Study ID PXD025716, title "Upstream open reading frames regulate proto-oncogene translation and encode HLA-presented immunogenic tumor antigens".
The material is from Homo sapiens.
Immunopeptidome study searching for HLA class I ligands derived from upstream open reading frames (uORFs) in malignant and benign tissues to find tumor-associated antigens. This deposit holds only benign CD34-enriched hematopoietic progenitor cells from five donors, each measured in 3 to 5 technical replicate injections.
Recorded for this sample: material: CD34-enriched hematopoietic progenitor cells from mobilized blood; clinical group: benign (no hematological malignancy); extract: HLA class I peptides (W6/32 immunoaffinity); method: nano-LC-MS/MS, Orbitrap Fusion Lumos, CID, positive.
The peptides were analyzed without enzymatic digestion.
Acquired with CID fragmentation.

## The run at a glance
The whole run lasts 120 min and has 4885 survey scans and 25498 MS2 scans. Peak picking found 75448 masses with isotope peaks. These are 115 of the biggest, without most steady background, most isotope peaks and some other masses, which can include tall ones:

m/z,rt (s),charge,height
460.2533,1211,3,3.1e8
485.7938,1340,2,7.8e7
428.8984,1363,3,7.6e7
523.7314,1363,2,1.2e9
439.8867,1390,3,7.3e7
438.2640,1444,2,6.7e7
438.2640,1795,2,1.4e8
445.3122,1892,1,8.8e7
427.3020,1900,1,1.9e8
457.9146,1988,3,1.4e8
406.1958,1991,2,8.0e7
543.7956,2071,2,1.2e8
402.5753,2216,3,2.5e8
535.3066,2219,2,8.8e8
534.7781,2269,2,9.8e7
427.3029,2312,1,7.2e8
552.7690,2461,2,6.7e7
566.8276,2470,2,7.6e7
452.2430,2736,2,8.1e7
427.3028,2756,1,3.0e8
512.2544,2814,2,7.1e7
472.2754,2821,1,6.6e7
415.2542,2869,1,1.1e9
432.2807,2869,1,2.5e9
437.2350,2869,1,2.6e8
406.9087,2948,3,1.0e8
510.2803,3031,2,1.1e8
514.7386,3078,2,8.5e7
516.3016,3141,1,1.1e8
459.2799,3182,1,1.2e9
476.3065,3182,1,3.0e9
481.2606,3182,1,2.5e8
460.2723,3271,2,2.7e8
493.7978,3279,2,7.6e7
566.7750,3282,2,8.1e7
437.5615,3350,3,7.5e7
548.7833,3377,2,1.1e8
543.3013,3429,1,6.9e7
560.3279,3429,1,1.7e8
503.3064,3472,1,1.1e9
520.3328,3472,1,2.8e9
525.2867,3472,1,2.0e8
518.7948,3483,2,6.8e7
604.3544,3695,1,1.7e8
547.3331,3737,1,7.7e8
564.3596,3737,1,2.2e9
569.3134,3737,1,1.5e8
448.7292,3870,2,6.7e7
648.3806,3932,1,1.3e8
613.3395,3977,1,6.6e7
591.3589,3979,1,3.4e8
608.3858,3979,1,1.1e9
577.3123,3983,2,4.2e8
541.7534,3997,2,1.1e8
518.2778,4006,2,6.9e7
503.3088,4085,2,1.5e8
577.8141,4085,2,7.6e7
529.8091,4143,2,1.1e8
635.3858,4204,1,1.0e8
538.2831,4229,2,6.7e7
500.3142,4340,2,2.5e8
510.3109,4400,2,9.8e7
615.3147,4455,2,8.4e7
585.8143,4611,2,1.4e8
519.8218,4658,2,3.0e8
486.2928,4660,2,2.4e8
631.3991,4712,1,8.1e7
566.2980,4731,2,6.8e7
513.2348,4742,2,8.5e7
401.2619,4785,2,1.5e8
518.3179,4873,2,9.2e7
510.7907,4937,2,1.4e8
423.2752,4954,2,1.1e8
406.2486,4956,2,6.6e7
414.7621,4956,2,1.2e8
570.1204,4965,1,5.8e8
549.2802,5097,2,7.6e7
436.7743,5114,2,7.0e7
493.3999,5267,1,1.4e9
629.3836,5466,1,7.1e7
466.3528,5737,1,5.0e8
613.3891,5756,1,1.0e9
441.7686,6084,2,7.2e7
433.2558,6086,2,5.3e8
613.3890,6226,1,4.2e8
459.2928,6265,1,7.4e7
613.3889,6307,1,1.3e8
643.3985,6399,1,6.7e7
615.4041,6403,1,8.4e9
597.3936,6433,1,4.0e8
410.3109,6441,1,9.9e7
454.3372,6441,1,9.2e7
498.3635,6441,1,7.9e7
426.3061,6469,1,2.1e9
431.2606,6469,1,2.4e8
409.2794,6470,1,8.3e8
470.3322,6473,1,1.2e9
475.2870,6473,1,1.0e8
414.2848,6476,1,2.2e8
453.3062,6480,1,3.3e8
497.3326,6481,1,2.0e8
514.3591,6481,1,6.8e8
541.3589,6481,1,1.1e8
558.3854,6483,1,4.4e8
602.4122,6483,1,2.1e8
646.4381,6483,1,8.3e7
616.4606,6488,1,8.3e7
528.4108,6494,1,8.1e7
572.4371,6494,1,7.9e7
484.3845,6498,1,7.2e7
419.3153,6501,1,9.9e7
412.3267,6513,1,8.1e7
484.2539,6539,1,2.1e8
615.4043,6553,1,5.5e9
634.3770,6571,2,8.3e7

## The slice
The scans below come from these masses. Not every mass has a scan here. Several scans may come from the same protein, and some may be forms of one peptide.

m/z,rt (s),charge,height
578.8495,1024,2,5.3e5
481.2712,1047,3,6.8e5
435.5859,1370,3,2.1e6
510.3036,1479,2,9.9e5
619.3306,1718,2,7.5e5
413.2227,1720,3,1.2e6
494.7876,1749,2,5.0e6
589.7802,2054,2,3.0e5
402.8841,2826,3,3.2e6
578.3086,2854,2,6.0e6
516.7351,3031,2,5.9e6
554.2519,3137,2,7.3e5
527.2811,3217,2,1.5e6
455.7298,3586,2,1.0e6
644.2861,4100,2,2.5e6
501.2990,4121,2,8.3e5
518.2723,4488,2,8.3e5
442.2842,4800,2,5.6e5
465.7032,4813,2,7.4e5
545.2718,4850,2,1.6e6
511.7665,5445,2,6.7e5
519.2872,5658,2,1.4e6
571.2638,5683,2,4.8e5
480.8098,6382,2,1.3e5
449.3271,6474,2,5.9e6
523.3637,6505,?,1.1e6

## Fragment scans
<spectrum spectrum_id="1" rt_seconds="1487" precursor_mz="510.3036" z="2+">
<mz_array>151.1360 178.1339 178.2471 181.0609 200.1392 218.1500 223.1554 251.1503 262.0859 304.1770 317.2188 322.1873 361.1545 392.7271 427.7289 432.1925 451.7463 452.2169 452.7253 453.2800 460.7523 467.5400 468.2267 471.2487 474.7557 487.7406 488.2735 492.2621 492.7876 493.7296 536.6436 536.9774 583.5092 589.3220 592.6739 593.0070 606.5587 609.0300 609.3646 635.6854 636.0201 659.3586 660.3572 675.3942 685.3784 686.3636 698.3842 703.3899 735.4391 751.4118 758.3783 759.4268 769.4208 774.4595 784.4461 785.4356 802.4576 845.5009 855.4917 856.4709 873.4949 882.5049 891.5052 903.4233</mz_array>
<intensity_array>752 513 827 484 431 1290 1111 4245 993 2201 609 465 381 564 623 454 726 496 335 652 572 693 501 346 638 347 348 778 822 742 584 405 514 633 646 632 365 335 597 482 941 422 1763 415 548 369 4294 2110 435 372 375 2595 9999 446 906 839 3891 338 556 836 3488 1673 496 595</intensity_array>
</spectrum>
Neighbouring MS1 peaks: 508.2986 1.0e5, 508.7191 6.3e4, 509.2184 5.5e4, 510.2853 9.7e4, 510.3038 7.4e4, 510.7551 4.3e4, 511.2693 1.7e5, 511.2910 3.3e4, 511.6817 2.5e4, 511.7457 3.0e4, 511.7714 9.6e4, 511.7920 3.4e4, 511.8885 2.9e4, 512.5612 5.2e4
Fragment matches: y2-H2O+ at 200.1392, y2+ at 218.1500, y3+ at 317.2188, b7-H2O++ at 392.7271, a6+ at 675.3942, b6-H2O+ at 685.3784, b6-NH3+ at 686.3636, b6+ at 703.3899, y7+ at 735.4391, a7+ at 774.4595, b7-H2O+ at 784.4461, b7-NH3+ at 785.4356, b7+ at 802.4576, a8+ at 845.5009, b8-H2O+ at 855.4917, b8-NH3+ at 856.4709, b8+ at 873.4949
Candidate sequences:
#1 QRFASIVAK (0.99)
Likely also present: HLAPRTPEV/2 at m/z 510.29, with b2+ at 251.1503, b3+ at 322.1873, y6+ at 698.3842, y7+ at 769.4208, y8+ at 882.5049

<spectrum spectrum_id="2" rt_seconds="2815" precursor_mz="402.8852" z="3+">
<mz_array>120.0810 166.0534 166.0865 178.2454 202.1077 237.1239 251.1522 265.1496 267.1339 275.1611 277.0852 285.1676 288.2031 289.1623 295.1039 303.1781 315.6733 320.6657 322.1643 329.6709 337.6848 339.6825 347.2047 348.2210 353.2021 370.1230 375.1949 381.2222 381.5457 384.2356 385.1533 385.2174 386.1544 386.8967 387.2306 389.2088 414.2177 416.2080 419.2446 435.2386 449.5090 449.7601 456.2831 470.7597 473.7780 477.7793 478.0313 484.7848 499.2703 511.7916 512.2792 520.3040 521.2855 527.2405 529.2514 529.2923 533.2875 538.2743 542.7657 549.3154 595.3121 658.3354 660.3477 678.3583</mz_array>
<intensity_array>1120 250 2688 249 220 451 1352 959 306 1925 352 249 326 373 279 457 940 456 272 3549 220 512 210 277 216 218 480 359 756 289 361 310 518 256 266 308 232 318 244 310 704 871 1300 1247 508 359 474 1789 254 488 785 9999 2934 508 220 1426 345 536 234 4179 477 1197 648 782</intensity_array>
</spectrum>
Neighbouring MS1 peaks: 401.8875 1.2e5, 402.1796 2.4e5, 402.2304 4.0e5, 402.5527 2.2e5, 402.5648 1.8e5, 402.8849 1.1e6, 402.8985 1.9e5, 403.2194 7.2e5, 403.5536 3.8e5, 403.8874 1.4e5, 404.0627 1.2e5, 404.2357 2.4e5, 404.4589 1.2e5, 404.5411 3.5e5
Fragment matches: imm(F) at 120.0810, b5++ at 265.1496, y4++ at 275.1611, y2+ at 288.2031, b6-H2O++ at 320.6657, b6++ at 329.6709, y5++ at 339.6825, y3-H2O+ at 384.2356, y3-NH3+ at 385.2174, b4+ at 416.2080, b5+ at 529.2923, b9++ at 538.2743, y4+ at 549.3154, b6+ at 658.3354, y5-H2O+ at 660.3477, y5+ at 678.3583
Candidate sequences:
#1 GRMALEFNRL (0.99)

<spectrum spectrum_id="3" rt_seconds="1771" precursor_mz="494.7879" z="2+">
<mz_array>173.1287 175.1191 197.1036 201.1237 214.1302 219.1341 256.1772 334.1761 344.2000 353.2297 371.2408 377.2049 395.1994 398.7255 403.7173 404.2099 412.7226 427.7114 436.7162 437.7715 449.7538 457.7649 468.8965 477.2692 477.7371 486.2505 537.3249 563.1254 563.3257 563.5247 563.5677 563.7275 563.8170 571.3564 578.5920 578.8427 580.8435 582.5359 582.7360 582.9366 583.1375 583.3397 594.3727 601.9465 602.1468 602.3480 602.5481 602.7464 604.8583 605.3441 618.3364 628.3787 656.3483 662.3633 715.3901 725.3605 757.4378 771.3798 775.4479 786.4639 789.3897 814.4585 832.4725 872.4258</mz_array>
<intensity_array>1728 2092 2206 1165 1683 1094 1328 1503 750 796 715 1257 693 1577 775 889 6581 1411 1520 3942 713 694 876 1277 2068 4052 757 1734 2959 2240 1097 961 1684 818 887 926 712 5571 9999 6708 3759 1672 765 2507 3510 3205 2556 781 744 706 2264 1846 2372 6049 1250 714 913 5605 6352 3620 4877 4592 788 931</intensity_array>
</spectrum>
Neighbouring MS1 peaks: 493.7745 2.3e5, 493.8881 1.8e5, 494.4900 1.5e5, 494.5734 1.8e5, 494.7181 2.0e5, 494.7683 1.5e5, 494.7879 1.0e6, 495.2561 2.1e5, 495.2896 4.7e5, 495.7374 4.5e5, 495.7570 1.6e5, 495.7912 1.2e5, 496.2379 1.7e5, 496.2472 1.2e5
Fragment matches: y1+ at 175.1191, b2-NH3+ at 197.1036, b2+ at 214.1302, y2-H2O+ at 256.1772, FPV internal at 344.2000, y3-H2O+ at 353.2297, y3+ at 371.2408, b8-H2O++ at 398.7255, y8-NH3++ at 457.7649, y5+ at 605.3441, b6+ at 618.3364, y6+ at 662.3633, b7+ at 715.3901, y7-H2O+ at 757.4378, y7+ at 775.4479, a8+ at 786.4639, b8+ at 814.4585
Candidate sequences:
#1 GRLGSFPVR (0.95)

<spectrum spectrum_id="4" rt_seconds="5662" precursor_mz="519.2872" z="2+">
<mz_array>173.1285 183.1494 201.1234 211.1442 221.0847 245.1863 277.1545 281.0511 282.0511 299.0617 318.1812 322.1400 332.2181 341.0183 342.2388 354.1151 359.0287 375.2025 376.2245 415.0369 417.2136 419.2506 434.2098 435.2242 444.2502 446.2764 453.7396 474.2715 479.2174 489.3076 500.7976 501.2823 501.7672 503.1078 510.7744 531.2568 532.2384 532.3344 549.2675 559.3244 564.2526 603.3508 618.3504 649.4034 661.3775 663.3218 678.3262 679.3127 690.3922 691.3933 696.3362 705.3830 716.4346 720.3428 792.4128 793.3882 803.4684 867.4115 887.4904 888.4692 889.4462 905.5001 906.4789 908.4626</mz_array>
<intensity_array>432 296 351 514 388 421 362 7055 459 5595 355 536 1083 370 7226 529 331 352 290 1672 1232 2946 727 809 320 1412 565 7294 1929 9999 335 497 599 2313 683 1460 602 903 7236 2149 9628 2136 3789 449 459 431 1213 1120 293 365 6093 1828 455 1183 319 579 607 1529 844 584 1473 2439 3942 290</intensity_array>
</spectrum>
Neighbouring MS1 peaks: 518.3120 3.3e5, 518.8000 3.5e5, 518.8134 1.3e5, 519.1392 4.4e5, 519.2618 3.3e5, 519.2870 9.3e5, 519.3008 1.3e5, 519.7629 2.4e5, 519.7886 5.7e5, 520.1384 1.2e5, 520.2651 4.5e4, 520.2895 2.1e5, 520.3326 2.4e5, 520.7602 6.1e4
Fragment matches: SL-CO internal at 173.1285, PL-CO internal at 183.1494, SL internal at 201.1234, PL internal at 211.1442, y2+ at 245.1863, b3+ at 322.1400, y3+ at 342.2388, LNF internal at 375.2025, b4-H2O+ at 417.2136, b4+ at 435.2242, y4+ at 489.3076, p-NH3++ at 510.7744, b5-H2O+ at 531.2568, b5-NH3+ at 532.2384, b5+ at 549.2675, y5+ at 603.3508, b6-H2O+ at 678.3262, b6-NH3+ at 679.3127, b6+ at 696.3362, y6+ at 716.4346, b7+ at 793.3882, y7+ at 803.4684, b8-H2O+ at 888.4692, b8-NH3+ at 889.4462, b8+ at 906.4789
Candidate sequences:
#1 AYSLNFPLL (0.99)

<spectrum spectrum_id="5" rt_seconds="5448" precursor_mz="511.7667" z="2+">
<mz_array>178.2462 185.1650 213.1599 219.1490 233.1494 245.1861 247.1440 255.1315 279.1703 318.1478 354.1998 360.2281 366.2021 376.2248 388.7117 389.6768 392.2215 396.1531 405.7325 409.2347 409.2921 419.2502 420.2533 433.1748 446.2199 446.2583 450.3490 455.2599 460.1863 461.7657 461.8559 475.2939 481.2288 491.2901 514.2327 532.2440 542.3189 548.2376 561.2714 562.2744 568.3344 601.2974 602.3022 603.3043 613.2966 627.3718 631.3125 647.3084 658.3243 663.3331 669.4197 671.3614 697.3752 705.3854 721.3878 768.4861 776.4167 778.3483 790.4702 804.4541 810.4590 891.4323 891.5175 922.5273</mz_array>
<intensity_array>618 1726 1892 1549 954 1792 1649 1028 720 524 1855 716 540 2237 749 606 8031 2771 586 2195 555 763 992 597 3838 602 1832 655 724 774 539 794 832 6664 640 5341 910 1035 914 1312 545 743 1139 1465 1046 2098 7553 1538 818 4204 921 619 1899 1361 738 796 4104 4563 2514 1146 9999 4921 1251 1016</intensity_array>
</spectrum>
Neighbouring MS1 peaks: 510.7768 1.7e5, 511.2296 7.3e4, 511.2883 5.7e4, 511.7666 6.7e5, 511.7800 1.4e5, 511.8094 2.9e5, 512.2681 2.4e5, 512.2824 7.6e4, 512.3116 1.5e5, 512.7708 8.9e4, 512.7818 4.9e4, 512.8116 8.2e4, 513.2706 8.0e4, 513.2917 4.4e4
Fragment matches: y2+ at 245.1861, b3+ at 318.1478, y3+ at 392.2215, b4+ at 433.1748, y4+ at 491.2901, b5-H2O+ at 514.2327, b5+ at 532.2440, b6-H2O+ at 613.2966, b6+ at 631.3125, y6+ at 705.3854, b7+ at 778.3483, y7+ at 804.4541, b8+ at 891.4323
Candidate sequences:
#1 SMVDVVM(+15.99)LL (0.99)

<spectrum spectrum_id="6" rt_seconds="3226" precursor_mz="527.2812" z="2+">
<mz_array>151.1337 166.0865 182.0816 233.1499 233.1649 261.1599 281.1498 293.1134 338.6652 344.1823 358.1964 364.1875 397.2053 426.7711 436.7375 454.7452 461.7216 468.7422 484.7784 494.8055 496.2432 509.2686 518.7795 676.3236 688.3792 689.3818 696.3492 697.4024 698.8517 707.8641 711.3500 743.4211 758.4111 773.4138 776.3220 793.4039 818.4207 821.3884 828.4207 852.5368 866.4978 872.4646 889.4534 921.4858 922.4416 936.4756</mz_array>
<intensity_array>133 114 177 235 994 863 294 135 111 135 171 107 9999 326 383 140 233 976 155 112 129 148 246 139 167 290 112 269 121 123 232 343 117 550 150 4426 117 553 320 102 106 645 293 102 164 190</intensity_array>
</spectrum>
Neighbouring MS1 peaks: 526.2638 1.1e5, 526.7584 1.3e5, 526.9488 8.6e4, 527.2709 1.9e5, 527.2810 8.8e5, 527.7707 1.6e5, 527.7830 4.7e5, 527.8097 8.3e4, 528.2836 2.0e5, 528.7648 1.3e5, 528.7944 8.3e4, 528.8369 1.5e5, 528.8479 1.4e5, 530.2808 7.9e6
Fragment matches: a2+ at 233.1649, b2+ at 261.1599, y2+ at 281.1498, y7++ at 397.2053, b8++ at 468.7422, PGRMAY internal at 676.3236, y6+ at 696.3492, b7+ at 773.4138, y7+ at 793.4039, y8-NH3+ at 889.4534, b8+ at 936.4756
Candidate sequences:
#1 FLPGRMAYV (0.99)

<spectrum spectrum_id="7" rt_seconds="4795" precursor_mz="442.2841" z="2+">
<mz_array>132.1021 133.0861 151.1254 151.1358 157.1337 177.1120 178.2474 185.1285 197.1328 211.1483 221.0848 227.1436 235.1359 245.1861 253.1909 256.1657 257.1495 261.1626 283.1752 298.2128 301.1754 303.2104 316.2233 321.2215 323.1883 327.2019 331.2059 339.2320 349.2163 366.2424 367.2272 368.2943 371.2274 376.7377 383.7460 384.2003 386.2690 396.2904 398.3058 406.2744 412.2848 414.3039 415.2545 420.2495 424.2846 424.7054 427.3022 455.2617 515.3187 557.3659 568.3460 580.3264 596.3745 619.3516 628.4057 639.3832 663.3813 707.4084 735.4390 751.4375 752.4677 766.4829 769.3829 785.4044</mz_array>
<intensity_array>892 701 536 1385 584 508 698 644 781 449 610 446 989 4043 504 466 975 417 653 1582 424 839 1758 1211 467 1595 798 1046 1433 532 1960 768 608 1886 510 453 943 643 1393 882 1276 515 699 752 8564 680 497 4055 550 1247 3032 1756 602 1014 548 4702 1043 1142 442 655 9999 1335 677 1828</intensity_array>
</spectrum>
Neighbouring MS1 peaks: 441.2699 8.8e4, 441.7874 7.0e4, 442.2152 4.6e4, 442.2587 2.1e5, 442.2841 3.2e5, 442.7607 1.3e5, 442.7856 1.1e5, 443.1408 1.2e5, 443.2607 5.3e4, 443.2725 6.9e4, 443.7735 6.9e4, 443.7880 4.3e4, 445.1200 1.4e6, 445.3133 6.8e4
Fragment matches: y1+ at 132.1021, a2+ at 157.1337, b2+ at 185.1285, y2+ at 245.1861, b3+ at 256.1657, y3-H2O+ at 298.2128, y3+ at 316.2233, b4+ at 327.2019, b5+ at 455.2617, y5+ at 557.3659, b6+ at 568.3460, y6+ at 628.4057, b7+ at 639.3832, b8-NH3+ at 735.4390, b8+ at 752.4677
Candidate sequences:
#1 ALAAQLALL (0.90)
#2 ALAALGAALL (0.05)
The evidence is split between these peptides.

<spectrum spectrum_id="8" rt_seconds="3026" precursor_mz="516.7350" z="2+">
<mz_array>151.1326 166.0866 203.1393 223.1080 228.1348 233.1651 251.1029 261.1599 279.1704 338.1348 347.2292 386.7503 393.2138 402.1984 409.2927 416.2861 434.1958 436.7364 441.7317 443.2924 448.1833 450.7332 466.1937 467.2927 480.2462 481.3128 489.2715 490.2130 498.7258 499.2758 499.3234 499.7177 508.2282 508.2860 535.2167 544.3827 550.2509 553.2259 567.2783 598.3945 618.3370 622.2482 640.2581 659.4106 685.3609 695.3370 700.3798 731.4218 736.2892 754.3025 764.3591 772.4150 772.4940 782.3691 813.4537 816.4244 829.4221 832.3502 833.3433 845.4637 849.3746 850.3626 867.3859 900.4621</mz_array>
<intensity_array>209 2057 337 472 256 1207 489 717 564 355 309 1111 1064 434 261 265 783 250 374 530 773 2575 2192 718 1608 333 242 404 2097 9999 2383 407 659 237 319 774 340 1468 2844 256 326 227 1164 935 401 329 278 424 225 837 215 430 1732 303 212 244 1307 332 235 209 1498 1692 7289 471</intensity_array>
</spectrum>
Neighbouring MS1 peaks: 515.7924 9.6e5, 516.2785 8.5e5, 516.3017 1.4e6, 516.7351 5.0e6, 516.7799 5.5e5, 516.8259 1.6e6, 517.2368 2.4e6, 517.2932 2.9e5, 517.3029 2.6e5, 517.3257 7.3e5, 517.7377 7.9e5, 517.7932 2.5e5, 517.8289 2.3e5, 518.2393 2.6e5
Fragment matches: y1+ at 166.0866, a2+ at 223.1080, NL internal at 228.1348, b2+ at 251.1029, y2+ at 279.1704, b3+ at 338.1348, y3+ at 393.2138, SSNL internal at 402.1984, b4-H2O+ at 448.1833, b4+ at 466.1937, y4+ at 480.2462, p-NH3++ at 508.2282, b5-H2O+ at 535.2167, y5-NH3+ at 550.2509, b5+ at 553.2259, y5+ at 567.2783, b6-H2O+ at 622.2482, b6+ at 640.2581, y6+ at 695.3370, b7-H2O+ at 736.2892, b7+ at 754.3025, y7-H2O+ at 764.3591, y7+ at 782.3691, b8-H2O+ at 849.3746, b8-NH3+ at 850.3626, b8+ at 867.3859
Candidate sequences:
#1 SYSQSSNLF (0.99)
Likely also present: FLLDKKIGV/2 at m/z 516.83, with b2+ at 261.1599, y4+ at 416.2861, b4+ at 489.2715, y5+ at 544.3827, y6+ at 659.4106, y7+ at 772.4940

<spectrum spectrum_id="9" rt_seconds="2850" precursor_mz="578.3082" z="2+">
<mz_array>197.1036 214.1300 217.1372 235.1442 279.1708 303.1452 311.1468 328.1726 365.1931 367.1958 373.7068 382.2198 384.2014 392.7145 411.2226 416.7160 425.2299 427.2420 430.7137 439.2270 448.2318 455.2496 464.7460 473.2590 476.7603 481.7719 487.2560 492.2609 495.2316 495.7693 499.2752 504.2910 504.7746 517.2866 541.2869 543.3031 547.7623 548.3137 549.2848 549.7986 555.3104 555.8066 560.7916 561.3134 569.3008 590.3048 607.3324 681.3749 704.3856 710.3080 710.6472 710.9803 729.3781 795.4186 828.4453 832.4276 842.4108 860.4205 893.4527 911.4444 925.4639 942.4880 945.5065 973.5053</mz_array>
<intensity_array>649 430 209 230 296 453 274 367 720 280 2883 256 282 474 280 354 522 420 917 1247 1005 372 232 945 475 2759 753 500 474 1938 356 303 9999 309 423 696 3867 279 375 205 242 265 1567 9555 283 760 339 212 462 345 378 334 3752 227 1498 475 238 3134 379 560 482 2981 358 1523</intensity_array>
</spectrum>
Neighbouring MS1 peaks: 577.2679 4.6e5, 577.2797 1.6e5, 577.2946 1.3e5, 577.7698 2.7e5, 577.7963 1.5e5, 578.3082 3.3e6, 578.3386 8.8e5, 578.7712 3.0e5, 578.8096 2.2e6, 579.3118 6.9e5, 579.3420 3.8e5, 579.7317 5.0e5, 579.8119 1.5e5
Fragment matches: b2-NH3+ at 197.1036, b2+ at 214.1300, y2+ at 279.1708, b3-NH3+ at 311.1468, b3+ at 328.1726, y5++ at 365.1931, b6++ at 373.7068, b4+ at 427.2420, b7-NH3++ at 430.7137, b7++ at 439.2270, b8-NH3++ at 487.2560, b8++ at 495.7693, y8-NH3++ at 541.2869, y4-NH3+ at 549.2848, y8++ at 549.7986, p-H2O++ at 569.3008, b5+ at 590.3048, y5+ at 729.3781, y6+ at 828.4453, b7-NH3+ at 860.4205, y7-NH3+ at 925.4639, y7+ at 942.4880, b8-NH3+ at 973.5053
Candidate sequences:
#1 GRNVYRMLF (0.99)

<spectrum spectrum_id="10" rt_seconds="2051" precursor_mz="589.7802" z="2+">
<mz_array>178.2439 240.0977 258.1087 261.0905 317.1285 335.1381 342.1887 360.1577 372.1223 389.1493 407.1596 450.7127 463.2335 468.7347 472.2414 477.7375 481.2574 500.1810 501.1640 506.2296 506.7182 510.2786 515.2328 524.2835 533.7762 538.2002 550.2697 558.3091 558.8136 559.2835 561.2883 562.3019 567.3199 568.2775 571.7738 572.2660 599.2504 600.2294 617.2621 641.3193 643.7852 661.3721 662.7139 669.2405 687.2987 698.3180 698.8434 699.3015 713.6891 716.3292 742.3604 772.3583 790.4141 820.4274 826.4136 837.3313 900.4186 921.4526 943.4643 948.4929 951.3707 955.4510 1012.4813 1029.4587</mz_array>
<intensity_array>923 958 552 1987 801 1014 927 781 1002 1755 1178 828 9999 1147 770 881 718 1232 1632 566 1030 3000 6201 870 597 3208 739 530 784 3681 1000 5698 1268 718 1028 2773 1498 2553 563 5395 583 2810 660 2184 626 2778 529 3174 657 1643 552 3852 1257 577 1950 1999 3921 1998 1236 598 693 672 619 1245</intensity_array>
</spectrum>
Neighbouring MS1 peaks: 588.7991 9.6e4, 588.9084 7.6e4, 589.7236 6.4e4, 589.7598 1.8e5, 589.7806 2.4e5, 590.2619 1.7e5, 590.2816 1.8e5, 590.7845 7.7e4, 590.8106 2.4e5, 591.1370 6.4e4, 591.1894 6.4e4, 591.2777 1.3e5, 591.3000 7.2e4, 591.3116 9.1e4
Fragment matches: b2-H2O+ at 240.0977, b2+ at 258.1087, EM internal at 261.0905, y3-H2O+ at 317.1285, y3+ at 335.1381, MEV internal at 360.1577, b3-NH3+ at 372.1223, b3+ at 389.1493, y4+ at 463.2335, b8-H2O++ at 477.7375, b4-H2O+ at 500.1810, b4-NH3+ at 501.1640, y5+ at 562.3019, b5-H2O+ at 599.2504, b5-NH3+ at 600.2294, b5+ at 617.2621, y6+ at 661.3721, b6-H2O+ at 698.3180, b6-NH3+ at 699.3015, b6+ at 716.3292, y7+ at 790.4141, b7-H2O+ at 826.4136, y8+ at 921.4526, b8-NH3+ at 955.4510, b9-NH3+ at 1012.4813
Candidate sequences:
#1 QEMEVVKQGM (0.99)

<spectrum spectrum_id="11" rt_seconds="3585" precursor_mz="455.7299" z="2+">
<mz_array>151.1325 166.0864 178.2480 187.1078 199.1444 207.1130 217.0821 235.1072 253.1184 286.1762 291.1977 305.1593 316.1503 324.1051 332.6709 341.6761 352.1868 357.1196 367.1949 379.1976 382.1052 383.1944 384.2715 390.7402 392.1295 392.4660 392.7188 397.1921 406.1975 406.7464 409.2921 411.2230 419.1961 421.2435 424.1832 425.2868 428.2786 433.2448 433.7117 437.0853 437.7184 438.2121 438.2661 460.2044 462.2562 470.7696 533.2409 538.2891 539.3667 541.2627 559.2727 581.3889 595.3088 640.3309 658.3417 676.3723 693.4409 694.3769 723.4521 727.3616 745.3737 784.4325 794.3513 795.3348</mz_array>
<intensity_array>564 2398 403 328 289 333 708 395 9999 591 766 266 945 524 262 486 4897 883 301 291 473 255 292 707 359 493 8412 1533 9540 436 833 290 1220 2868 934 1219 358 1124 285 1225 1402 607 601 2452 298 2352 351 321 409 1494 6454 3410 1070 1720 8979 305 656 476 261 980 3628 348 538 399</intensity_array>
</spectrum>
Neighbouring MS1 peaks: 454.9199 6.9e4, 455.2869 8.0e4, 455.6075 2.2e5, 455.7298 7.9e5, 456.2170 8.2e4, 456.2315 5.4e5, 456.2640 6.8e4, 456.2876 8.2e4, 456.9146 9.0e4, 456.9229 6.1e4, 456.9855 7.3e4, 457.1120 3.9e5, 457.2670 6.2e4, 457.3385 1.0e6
Fragment matches: y1+ at 166.0864, SV internal at 187.1078, VV internal at 199.1444, b2+ at 217.0821, y2-H2O+ at 235.1072, y2+ at 253.1184, SVV internal at 286.1762, b3+ at 316.1503, y3+ at 352.1868, y4-H2O+ at 433.2448, b5+ at 460.2044, y5+ at 538.2891, b6-H2O+ at 541.2627, b6+ at 559.2727, y6+ at 595.3088, b7-H2O+ at 640.3309, b7+ at 658.3417, y7-H2O+ at 676.3723, y7+ at 694.3769, b8-H2O+ at 727.3616, b8+ at 745.3737
Candidate sequences:
#1 SEVGSVVSF (0.99)

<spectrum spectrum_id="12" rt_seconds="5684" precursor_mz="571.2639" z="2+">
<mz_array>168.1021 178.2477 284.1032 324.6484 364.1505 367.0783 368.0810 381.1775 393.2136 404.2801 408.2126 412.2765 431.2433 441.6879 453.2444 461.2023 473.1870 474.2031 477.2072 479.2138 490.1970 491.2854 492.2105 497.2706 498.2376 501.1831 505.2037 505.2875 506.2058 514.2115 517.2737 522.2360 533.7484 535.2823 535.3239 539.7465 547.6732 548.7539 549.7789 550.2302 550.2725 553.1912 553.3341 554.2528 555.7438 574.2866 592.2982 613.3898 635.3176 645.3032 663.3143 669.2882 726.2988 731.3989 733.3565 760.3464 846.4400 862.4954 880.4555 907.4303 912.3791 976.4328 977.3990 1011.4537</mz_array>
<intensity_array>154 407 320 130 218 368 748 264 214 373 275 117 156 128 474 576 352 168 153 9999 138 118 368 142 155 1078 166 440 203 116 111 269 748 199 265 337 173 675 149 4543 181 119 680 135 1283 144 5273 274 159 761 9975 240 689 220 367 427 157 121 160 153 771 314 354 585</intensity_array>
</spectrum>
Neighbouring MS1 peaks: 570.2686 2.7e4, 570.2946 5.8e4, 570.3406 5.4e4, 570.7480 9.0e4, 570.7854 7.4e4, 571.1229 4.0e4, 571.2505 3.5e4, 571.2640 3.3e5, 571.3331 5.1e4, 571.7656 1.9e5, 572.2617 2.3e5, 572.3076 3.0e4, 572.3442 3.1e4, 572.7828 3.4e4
Fragment matches: b3+ at 364.1505, y4-H2O+ at 461.2023, y4+ at 479.2138, a4+ at 522.2360, b4+ at 550.2302, y5-H2O+ at 574.2866, y5+ at 592.2982, a5+ at 635.3176, b5-H2O+ at 645.3032, b5+ at 663.3143, y7-H2O+ at 907.4303, b8+ at 976.4328
Candidate sequences:
#1 SEFWLPDTF (0.99)

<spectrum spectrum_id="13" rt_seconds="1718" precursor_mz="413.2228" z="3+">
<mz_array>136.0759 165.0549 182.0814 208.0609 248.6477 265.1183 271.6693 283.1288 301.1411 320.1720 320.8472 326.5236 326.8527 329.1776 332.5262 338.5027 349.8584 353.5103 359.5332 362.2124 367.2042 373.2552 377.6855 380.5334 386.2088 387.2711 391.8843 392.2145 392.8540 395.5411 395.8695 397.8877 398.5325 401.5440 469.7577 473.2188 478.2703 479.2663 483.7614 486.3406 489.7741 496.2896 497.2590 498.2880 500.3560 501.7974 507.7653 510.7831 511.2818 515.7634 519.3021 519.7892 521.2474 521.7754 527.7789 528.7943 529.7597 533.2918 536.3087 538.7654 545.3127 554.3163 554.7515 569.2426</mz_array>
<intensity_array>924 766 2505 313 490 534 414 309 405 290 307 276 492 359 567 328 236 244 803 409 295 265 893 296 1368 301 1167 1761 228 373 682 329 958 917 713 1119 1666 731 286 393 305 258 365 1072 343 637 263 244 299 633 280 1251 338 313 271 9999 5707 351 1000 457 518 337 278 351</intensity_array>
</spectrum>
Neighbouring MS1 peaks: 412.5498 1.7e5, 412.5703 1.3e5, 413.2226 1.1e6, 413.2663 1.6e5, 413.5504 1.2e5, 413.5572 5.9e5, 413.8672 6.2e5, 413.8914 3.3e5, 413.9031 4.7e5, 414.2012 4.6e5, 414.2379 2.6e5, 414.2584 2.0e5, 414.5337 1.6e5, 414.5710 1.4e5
Fragment matches: imm(Y) at 136.0759, y1+ at 182.0814, b4-NH3++ at 248.6477, y2-H2O+ at 265.1183, y2+ at 283.1288, b6-NH3++ at 362.2124, b8-NH3++ at 469.7577, b8++ at 478.2703, b4-NH3+ at 496.2896, b9-H2O++ at 519.7892, b9++ at 528.7943
Candidate sequences:
#1 KRLDINTNTY (0.60)
#2 something unlisted (0.40)

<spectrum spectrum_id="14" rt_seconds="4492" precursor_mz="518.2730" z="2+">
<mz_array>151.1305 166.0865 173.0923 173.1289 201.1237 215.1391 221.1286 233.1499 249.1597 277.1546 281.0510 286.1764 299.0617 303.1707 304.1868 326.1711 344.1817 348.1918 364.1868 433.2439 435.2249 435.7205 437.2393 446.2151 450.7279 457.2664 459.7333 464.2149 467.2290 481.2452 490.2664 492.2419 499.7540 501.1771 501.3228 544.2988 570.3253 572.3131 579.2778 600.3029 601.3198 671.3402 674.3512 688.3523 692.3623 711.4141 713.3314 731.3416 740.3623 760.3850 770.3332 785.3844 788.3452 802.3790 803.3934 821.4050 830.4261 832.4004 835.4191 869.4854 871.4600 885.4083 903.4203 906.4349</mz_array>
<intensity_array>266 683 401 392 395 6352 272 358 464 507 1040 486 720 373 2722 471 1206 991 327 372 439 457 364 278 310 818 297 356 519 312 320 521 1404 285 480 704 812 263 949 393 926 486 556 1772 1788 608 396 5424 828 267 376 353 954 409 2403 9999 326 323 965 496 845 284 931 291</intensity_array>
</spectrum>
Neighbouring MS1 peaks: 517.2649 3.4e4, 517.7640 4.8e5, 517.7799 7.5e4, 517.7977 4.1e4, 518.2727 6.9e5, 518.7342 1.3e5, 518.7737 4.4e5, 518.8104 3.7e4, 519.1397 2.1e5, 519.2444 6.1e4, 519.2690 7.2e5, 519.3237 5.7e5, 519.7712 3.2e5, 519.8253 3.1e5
Fragment matches: a2+ at 173.1289, b2+ at 201.1237, y2+ at 215.1391, y3-H2O+ at 326.1711, y3+ at 344.1817, b3+ at 348.1918, b4+ at 435.2249, y4+ at 457.2664, b5+ at 492.2419, y5+ at 544.2988, b6+ at 579.2778, y6+ at 601.3198, b7-H2O+ at 674.3512, y7+ at 688.3523, b7+ at 692.3623, b8-H2O+ at 803.3934, b8+ at 821.4050, y8+ at 835.4191
Candidate sequences:
#1 SLFSGSLEPV (0.99)

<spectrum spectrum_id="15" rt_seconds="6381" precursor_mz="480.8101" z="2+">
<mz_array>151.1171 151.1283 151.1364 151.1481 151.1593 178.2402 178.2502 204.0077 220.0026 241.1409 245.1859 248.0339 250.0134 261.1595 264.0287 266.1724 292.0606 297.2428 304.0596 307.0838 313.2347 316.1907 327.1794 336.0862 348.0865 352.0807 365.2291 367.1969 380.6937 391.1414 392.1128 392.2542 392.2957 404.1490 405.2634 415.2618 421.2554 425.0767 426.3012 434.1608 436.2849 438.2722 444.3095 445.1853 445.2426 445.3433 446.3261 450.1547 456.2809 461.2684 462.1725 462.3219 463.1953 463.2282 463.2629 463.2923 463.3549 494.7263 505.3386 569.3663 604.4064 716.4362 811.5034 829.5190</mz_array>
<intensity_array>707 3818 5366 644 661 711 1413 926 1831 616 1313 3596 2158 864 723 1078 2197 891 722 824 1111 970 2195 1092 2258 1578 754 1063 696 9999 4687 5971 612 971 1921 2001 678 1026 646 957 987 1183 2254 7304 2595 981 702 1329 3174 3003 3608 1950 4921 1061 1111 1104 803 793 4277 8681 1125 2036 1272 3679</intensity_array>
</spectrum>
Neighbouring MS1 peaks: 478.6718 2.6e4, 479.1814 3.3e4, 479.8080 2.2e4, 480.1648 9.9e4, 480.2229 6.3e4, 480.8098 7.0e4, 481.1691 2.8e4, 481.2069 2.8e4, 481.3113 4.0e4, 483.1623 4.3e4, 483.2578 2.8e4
Fragment matches: y2+ at 245.1859, y3+ at 392.2542, b5-H2O+ at 438.2722, b5+ at 456.2809, y4+ at 505.3386, b6+ at 569.3663, y5+ at 604.4064, b7+ at 716.4362, b8-H2O+ at 811.5034, b8+ at 829.5190
Candidate sequences:
#1 ALATVLFLI (0.35)
#2 AVATLLFIL (0.35)
#3 VLGSVLFIL (0.15)
#4 LAASLLFLL (0.10)
The evidence is split between these peptides.

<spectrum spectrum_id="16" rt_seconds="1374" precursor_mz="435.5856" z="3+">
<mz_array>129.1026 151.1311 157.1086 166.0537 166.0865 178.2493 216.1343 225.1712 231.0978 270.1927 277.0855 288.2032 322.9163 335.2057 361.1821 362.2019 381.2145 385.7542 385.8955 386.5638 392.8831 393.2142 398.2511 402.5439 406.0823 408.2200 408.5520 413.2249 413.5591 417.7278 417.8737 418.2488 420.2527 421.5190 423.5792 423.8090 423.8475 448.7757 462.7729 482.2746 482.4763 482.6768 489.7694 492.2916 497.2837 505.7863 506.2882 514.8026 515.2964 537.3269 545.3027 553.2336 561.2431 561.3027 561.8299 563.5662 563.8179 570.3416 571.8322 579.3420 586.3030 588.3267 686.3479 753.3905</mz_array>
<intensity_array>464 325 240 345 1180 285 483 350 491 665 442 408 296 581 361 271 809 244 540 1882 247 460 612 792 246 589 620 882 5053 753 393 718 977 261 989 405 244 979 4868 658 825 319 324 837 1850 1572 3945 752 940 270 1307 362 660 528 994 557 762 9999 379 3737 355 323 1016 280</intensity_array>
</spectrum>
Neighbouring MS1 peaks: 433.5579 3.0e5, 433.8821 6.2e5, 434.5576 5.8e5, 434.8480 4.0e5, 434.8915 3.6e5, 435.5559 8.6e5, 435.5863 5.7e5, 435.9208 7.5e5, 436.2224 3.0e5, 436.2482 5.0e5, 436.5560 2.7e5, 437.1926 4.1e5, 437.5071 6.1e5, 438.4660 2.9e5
Fragment matches: b2++ at 157.1086, y1+ at 166.0865, y3+ at 381.2145, b6++ at 398.2511, b7++ at 462.7729, b8-H2O++ at 497.2837, b8++ at 506.2882, b4-NH3+ at 537.3269, b9++ at 570.3416
Candidate sequences:
#1 RRQLIQESKF (0.99)

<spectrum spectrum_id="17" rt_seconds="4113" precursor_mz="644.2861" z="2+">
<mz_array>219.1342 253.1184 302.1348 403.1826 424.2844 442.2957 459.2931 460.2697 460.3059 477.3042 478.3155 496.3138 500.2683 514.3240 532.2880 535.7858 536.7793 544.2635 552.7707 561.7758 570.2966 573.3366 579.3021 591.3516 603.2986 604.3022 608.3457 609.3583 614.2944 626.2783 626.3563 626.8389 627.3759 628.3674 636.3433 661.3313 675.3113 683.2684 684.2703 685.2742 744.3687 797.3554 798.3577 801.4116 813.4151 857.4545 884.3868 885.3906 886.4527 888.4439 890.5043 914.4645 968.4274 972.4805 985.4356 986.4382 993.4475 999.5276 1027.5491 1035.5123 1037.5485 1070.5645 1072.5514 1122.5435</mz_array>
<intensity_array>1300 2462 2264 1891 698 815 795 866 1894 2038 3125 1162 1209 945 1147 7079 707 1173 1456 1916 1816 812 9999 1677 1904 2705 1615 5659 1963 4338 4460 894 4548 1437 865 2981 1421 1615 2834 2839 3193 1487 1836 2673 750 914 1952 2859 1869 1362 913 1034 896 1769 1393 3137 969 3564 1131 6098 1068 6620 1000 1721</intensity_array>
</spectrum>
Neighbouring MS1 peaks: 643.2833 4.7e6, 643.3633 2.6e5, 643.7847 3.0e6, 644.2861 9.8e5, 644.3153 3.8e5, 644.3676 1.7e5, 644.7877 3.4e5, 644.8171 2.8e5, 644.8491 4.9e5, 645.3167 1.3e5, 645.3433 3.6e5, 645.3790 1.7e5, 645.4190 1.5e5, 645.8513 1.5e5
Fragment matches: none
Candidate sequences: none found
Part of the spectrum fits: RLFDEPQLASL/2 at m/z 644.85, with y2+ at 219.1342, b4+ at 532.2880, y6+ at 628.3674, b5+ at 661.3313, b8+ at 999.5276, b9+ at 1070.5645

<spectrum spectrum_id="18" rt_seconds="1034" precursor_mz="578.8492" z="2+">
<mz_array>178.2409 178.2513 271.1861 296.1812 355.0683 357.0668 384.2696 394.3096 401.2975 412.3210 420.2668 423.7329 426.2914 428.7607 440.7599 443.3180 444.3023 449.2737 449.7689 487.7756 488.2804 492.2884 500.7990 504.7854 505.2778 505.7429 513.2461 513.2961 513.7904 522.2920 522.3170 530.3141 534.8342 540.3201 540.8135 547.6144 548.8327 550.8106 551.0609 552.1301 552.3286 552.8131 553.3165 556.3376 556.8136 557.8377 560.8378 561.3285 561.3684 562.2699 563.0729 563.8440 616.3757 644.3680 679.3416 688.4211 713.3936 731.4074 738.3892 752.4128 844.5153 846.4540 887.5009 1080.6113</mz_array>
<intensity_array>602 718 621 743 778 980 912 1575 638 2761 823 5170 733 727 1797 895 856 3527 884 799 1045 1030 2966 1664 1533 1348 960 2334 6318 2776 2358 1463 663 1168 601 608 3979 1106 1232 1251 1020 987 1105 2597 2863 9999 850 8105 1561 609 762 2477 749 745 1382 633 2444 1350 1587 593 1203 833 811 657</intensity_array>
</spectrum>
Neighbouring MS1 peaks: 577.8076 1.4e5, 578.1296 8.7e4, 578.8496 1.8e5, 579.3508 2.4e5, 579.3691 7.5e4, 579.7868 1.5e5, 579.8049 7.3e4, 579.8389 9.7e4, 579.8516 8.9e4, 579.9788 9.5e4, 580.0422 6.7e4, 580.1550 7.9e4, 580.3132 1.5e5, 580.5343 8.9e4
Fragment matches: b3+ at 426.2914, b7-NH3++ at 440.7599, b7++ at 449.2737, y4+ at 488.2804, y8-NH3++ at 492.2884, y8++ at 500.7990, b8-NH3++ at 504.7854, b8++ at 513.2961, y5+ at 644.3680, y6-H2O+ at 713.3936, y6+ at 731.4074, y7+ at 887.5009
Candidate sequences:
#1 RLRSRVEQL (0.99)

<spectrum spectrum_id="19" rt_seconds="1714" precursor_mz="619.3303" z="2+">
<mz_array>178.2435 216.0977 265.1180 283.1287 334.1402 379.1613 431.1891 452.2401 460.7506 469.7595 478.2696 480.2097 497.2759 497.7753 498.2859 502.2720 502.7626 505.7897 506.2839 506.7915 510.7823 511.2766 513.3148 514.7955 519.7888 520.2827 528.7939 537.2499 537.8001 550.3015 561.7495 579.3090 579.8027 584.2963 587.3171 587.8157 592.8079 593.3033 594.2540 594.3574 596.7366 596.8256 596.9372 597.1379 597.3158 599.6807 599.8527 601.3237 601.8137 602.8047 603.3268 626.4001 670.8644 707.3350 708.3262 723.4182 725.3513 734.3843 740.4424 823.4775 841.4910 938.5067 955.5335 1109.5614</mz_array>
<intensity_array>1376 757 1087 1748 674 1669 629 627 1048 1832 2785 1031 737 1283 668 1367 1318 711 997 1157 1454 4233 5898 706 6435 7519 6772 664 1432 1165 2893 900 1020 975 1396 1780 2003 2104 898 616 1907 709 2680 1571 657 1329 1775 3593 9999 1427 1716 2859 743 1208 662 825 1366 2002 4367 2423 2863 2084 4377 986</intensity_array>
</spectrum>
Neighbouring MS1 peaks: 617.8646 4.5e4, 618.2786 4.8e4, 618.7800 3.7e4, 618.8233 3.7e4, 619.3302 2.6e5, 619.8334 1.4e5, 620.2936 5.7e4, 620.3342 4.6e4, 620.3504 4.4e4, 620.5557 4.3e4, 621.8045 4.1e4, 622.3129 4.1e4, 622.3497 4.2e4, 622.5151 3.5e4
Fragment matches: NT internal at 216.0977, y2-H2O+ at 265.1180, y2+ at 283.1287, y3-H2O+ at 379.1613, NTNT internal at 431.1891, b8-NH3++ at 469.7595, b8++ at 478.2696, y4-H2O+ at 480.2097, b4+ at 513.3148, b9-H2O++ at 519.7888, b9-NH3++ at 520.2827, b9++ at 528.7939, y5-H2O+ at 594.2540, b5+ at 626.4001, y6-H2O+ at 707.3350, y6-NH3+ at 708.3262, b6-NH3+ at 723.4182, y6+ at 725.3513, b6+ at 740.4424, b7-H2O+ at 823.4775, b7+ at 841.4910, b8-NH3+ at 938.5067, b8+ at 955.5335, y9+ at 1109.5614
Candidate sequences:
#1 KRLDINTNTY (0.99)

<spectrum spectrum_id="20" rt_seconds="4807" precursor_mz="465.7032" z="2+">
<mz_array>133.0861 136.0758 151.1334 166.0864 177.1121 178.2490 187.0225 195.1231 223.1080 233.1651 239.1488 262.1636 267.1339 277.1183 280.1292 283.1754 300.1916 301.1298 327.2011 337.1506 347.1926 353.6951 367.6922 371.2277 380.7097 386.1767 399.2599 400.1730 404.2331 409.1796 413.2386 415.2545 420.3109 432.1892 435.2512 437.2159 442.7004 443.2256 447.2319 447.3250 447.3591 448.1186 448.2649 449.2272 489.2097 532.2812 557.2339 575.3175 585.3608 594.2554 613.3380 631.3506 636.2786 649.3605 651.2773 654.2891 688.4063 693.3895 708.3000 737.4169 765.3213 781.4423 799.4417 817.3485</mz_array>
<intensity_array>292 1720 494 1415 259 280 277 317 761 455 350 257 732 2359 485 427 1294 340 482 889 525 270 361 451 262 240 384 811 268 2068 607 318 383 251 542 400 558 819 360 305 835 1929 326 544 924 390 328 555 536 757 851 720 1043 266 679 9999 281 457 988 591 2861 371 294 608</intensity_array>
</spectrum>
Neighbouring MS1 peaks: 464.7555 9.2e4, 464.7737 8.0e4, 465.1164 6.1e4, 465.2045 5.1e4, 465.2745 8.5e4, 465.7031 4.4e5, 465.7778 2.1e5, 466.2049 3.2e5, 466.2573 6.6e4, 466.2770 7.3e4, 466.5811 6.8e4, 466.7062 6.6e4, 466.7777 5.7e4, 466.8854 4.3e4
Fragment matches: imm(Y) at 136.0758, y1+ at 166.0864, y2+ at 223.1080, b2+ at 277.1183, y3+ at 280.1292, y4+ at 337.1506, PGYGG internal at 432.1892, PGYGGG internal at 489.2097, y6+ at 557.2339, b5+ at 594.2554, b6+ at 651.2773, y7+ at 654.2891, b7+ at 708.3000, b8+ at 765.3213, y8+ at 817.3485
Candidate sequences:
#1 (+42.01)-AYPGYGGGF (0.99)

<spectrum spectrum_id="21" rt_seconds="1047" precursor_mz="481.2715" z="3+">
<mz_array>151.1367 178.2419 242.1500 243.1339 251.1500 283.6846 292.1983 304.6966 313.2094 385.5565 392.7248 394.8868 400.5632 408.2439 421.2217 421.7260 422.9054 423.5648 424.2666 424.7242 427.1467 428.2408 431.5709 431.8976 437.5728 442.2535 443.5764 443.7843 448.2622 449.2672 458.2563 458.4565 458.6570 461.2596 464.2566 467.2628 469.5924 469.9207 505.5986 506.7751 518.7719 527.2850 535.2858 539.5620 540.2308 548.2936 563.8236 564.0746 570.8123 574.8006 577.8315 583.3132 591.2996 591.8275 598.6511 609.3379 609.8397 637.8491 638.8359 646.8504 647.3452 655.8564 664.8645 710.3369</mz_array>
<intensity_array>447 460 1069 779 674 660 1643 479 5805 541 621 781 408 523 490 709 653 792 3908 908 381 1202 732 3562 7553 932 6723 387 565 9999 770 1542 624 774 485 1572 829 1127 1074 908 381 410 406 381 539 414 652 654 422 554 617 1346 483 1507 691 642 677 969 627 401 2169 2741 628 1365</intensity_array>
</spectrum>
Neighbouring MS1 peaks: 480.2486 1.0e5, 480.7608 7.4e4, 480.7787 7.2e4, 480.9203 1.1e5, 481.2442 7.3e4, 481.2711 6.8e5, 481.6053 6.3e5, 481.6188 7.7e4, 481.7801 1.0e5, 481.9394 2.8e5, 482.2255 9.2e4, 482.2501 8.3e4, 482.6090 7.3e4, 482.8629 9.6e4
Fragment matches: y2-H2O+ at 242.1500, y2-NH3+ at 243.1339, b4-NH3++ at 304.6966, b2+ at 313.2094, b6++ at 442.2535, b7++ at 506.7751, b8++ at 535.2858, b9-NH3++ at 583.3132, b9++ at 591.8275, b10-H2O++ at 646.8504, b10-NH3++ at 647.3452, b10++ at 655.8564
Candidate sequences:
#1 RRRREEEGLQL (0.50)
#2 RRRREEEGIQL (0.50)
The sequence fits with Ile and with Leu.

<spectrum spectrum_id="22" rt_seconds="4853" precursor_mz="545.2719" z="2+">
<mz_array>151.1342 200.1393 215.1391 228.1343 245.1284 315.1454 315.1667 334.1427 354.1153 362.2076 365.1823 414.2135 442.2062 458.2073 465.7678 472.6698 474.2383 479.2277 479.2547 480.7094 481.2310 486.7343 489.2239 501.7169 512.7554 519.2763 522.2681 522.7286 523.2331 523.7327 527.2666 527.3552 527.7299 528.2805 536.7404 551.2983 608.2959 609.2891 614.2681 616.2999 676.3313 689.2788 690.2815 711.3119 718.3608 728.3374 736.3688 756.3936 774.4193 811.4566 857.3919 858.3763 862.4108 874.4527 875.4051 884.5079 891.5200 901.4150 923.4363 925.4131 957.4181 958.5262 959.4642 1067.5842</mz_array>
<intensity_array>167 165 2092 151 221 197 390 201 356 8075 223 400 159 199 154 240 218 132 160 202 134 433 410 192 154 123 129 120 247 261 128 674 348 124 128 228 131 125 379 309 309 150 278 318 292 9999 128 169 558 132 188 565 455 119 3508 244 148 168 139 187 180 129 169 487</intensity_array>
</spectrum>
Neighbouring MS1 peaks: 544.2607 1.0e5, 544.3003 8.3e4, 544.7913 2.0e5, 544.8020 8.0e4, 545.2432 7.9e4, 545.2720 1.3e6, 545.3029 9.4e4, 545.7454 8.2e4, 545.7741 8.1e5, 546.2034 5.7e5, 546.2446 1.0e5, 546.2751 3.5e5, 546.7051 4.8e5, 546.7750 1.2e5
Fragment matches: a2+ at 200.1393, y2+ at 215.1391, b2+ at 228.1343, FP internal at 245.1284, WQ internal at 315.1454, GEF internal at 334.1427, y3+ at 362.2076, b3+ at 414.2135, y6+ at 676.3313, b6-NH3+ at 711.3119, b6+ at 728.3374, b7-H2O+ at 857.3919, b7-NH3+ at 858.3763, y7+ at 862.4108, b7+ at 875.4051
Candidate sequences:
#1 NIWQGEFPV (0.99)

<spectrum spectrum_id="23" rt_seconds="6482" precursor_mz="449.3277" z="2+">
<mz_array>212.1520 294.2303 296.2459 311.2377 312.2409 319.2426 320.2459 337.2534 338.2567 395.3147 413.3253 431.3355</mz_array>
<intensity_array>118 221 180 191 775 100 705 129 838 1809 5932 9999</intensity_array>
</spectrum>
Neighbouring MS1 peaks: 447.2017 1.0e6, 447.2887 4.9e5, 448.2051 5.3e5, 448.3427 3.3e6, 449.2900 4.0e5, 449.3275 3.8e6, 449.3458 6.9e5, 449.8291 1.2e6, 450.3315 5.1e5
Fragment matches: none
Candidate sequences: no confident match

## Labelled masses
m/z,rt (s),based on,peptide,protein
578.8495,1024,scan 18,RLRSRVEQL,CEBPE
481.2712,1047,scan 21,RRRREEEGLQL (I or L uncertain),KPNA1 (or a close relative)
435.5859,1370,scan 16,RRQLIQESKF,IK
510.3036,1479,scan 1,QRFASIVAK,SBNO1
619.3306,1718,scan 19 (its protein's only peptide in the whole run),KRLDINTNTY,SIL1 (rests on one peptide)
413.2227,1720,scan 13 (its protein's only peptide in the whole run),KRLDINTNTY (uncertain),"SIL1, if the peptide is right (rests on one peptide)"
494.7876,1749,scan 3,GRLGSFPVR,NUP133
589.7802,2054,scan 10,QEMEVVKQGM,CDC5L
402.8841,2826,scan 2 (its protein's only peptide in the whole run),GRMALEFNRL,TNIP1 (rests on one peptide)
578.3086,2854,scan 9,GRNVYRMLF,IK
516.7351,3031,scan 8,SYSQSSNLF,ZNF24
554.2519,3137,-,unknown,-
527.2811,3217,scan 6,FLPGRMAYV,IK
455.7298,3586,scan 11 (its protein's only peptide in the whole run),SEVGSVVSF,CSTF2T (rests on one peptide)
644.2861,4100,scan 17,unknown,-
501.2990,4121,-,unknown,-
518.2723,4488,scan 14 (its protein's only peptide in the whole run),SLFSGSLEPV,SRPK2 (rests on one peptide)
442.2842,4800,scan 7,ALAAQLALL,GP1BB
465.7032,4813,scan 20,(+42.01)-AYPGYGGGF,GCA
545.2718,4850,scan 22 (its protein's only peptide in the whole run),NIWQGEFPV,SUMF1 (rests on one peptide)
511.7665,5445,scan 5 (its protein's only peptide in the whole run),SMVDVVM(+15.99)LL,BAG6 (rests on one peptide)
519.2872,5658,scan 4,AYSLNFPLL,MAN2C1
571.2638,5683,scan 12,SEFWLPDTF,MAN2C1
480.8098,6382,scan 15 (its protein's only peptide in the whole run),ALATVLFLI (only a guess),"TMEM230, if the peptide is right (rests on one peptide)"
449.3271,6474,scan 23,unknown,-
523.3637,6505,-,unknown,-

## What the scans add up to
- Scans 4 and 12: 2 peptides of Alpha-mannosidase 2C1 (MAN2C1, Q9NTJ4). These scans cover residues 366-374 and 924-932 of its 1040 residues.
- Scans 6, 9 and 16: 3 peptides of Protein Red (IK, Q13123). These scans cover residues 143-152, 213-221 and 232-240 of its 557 residues.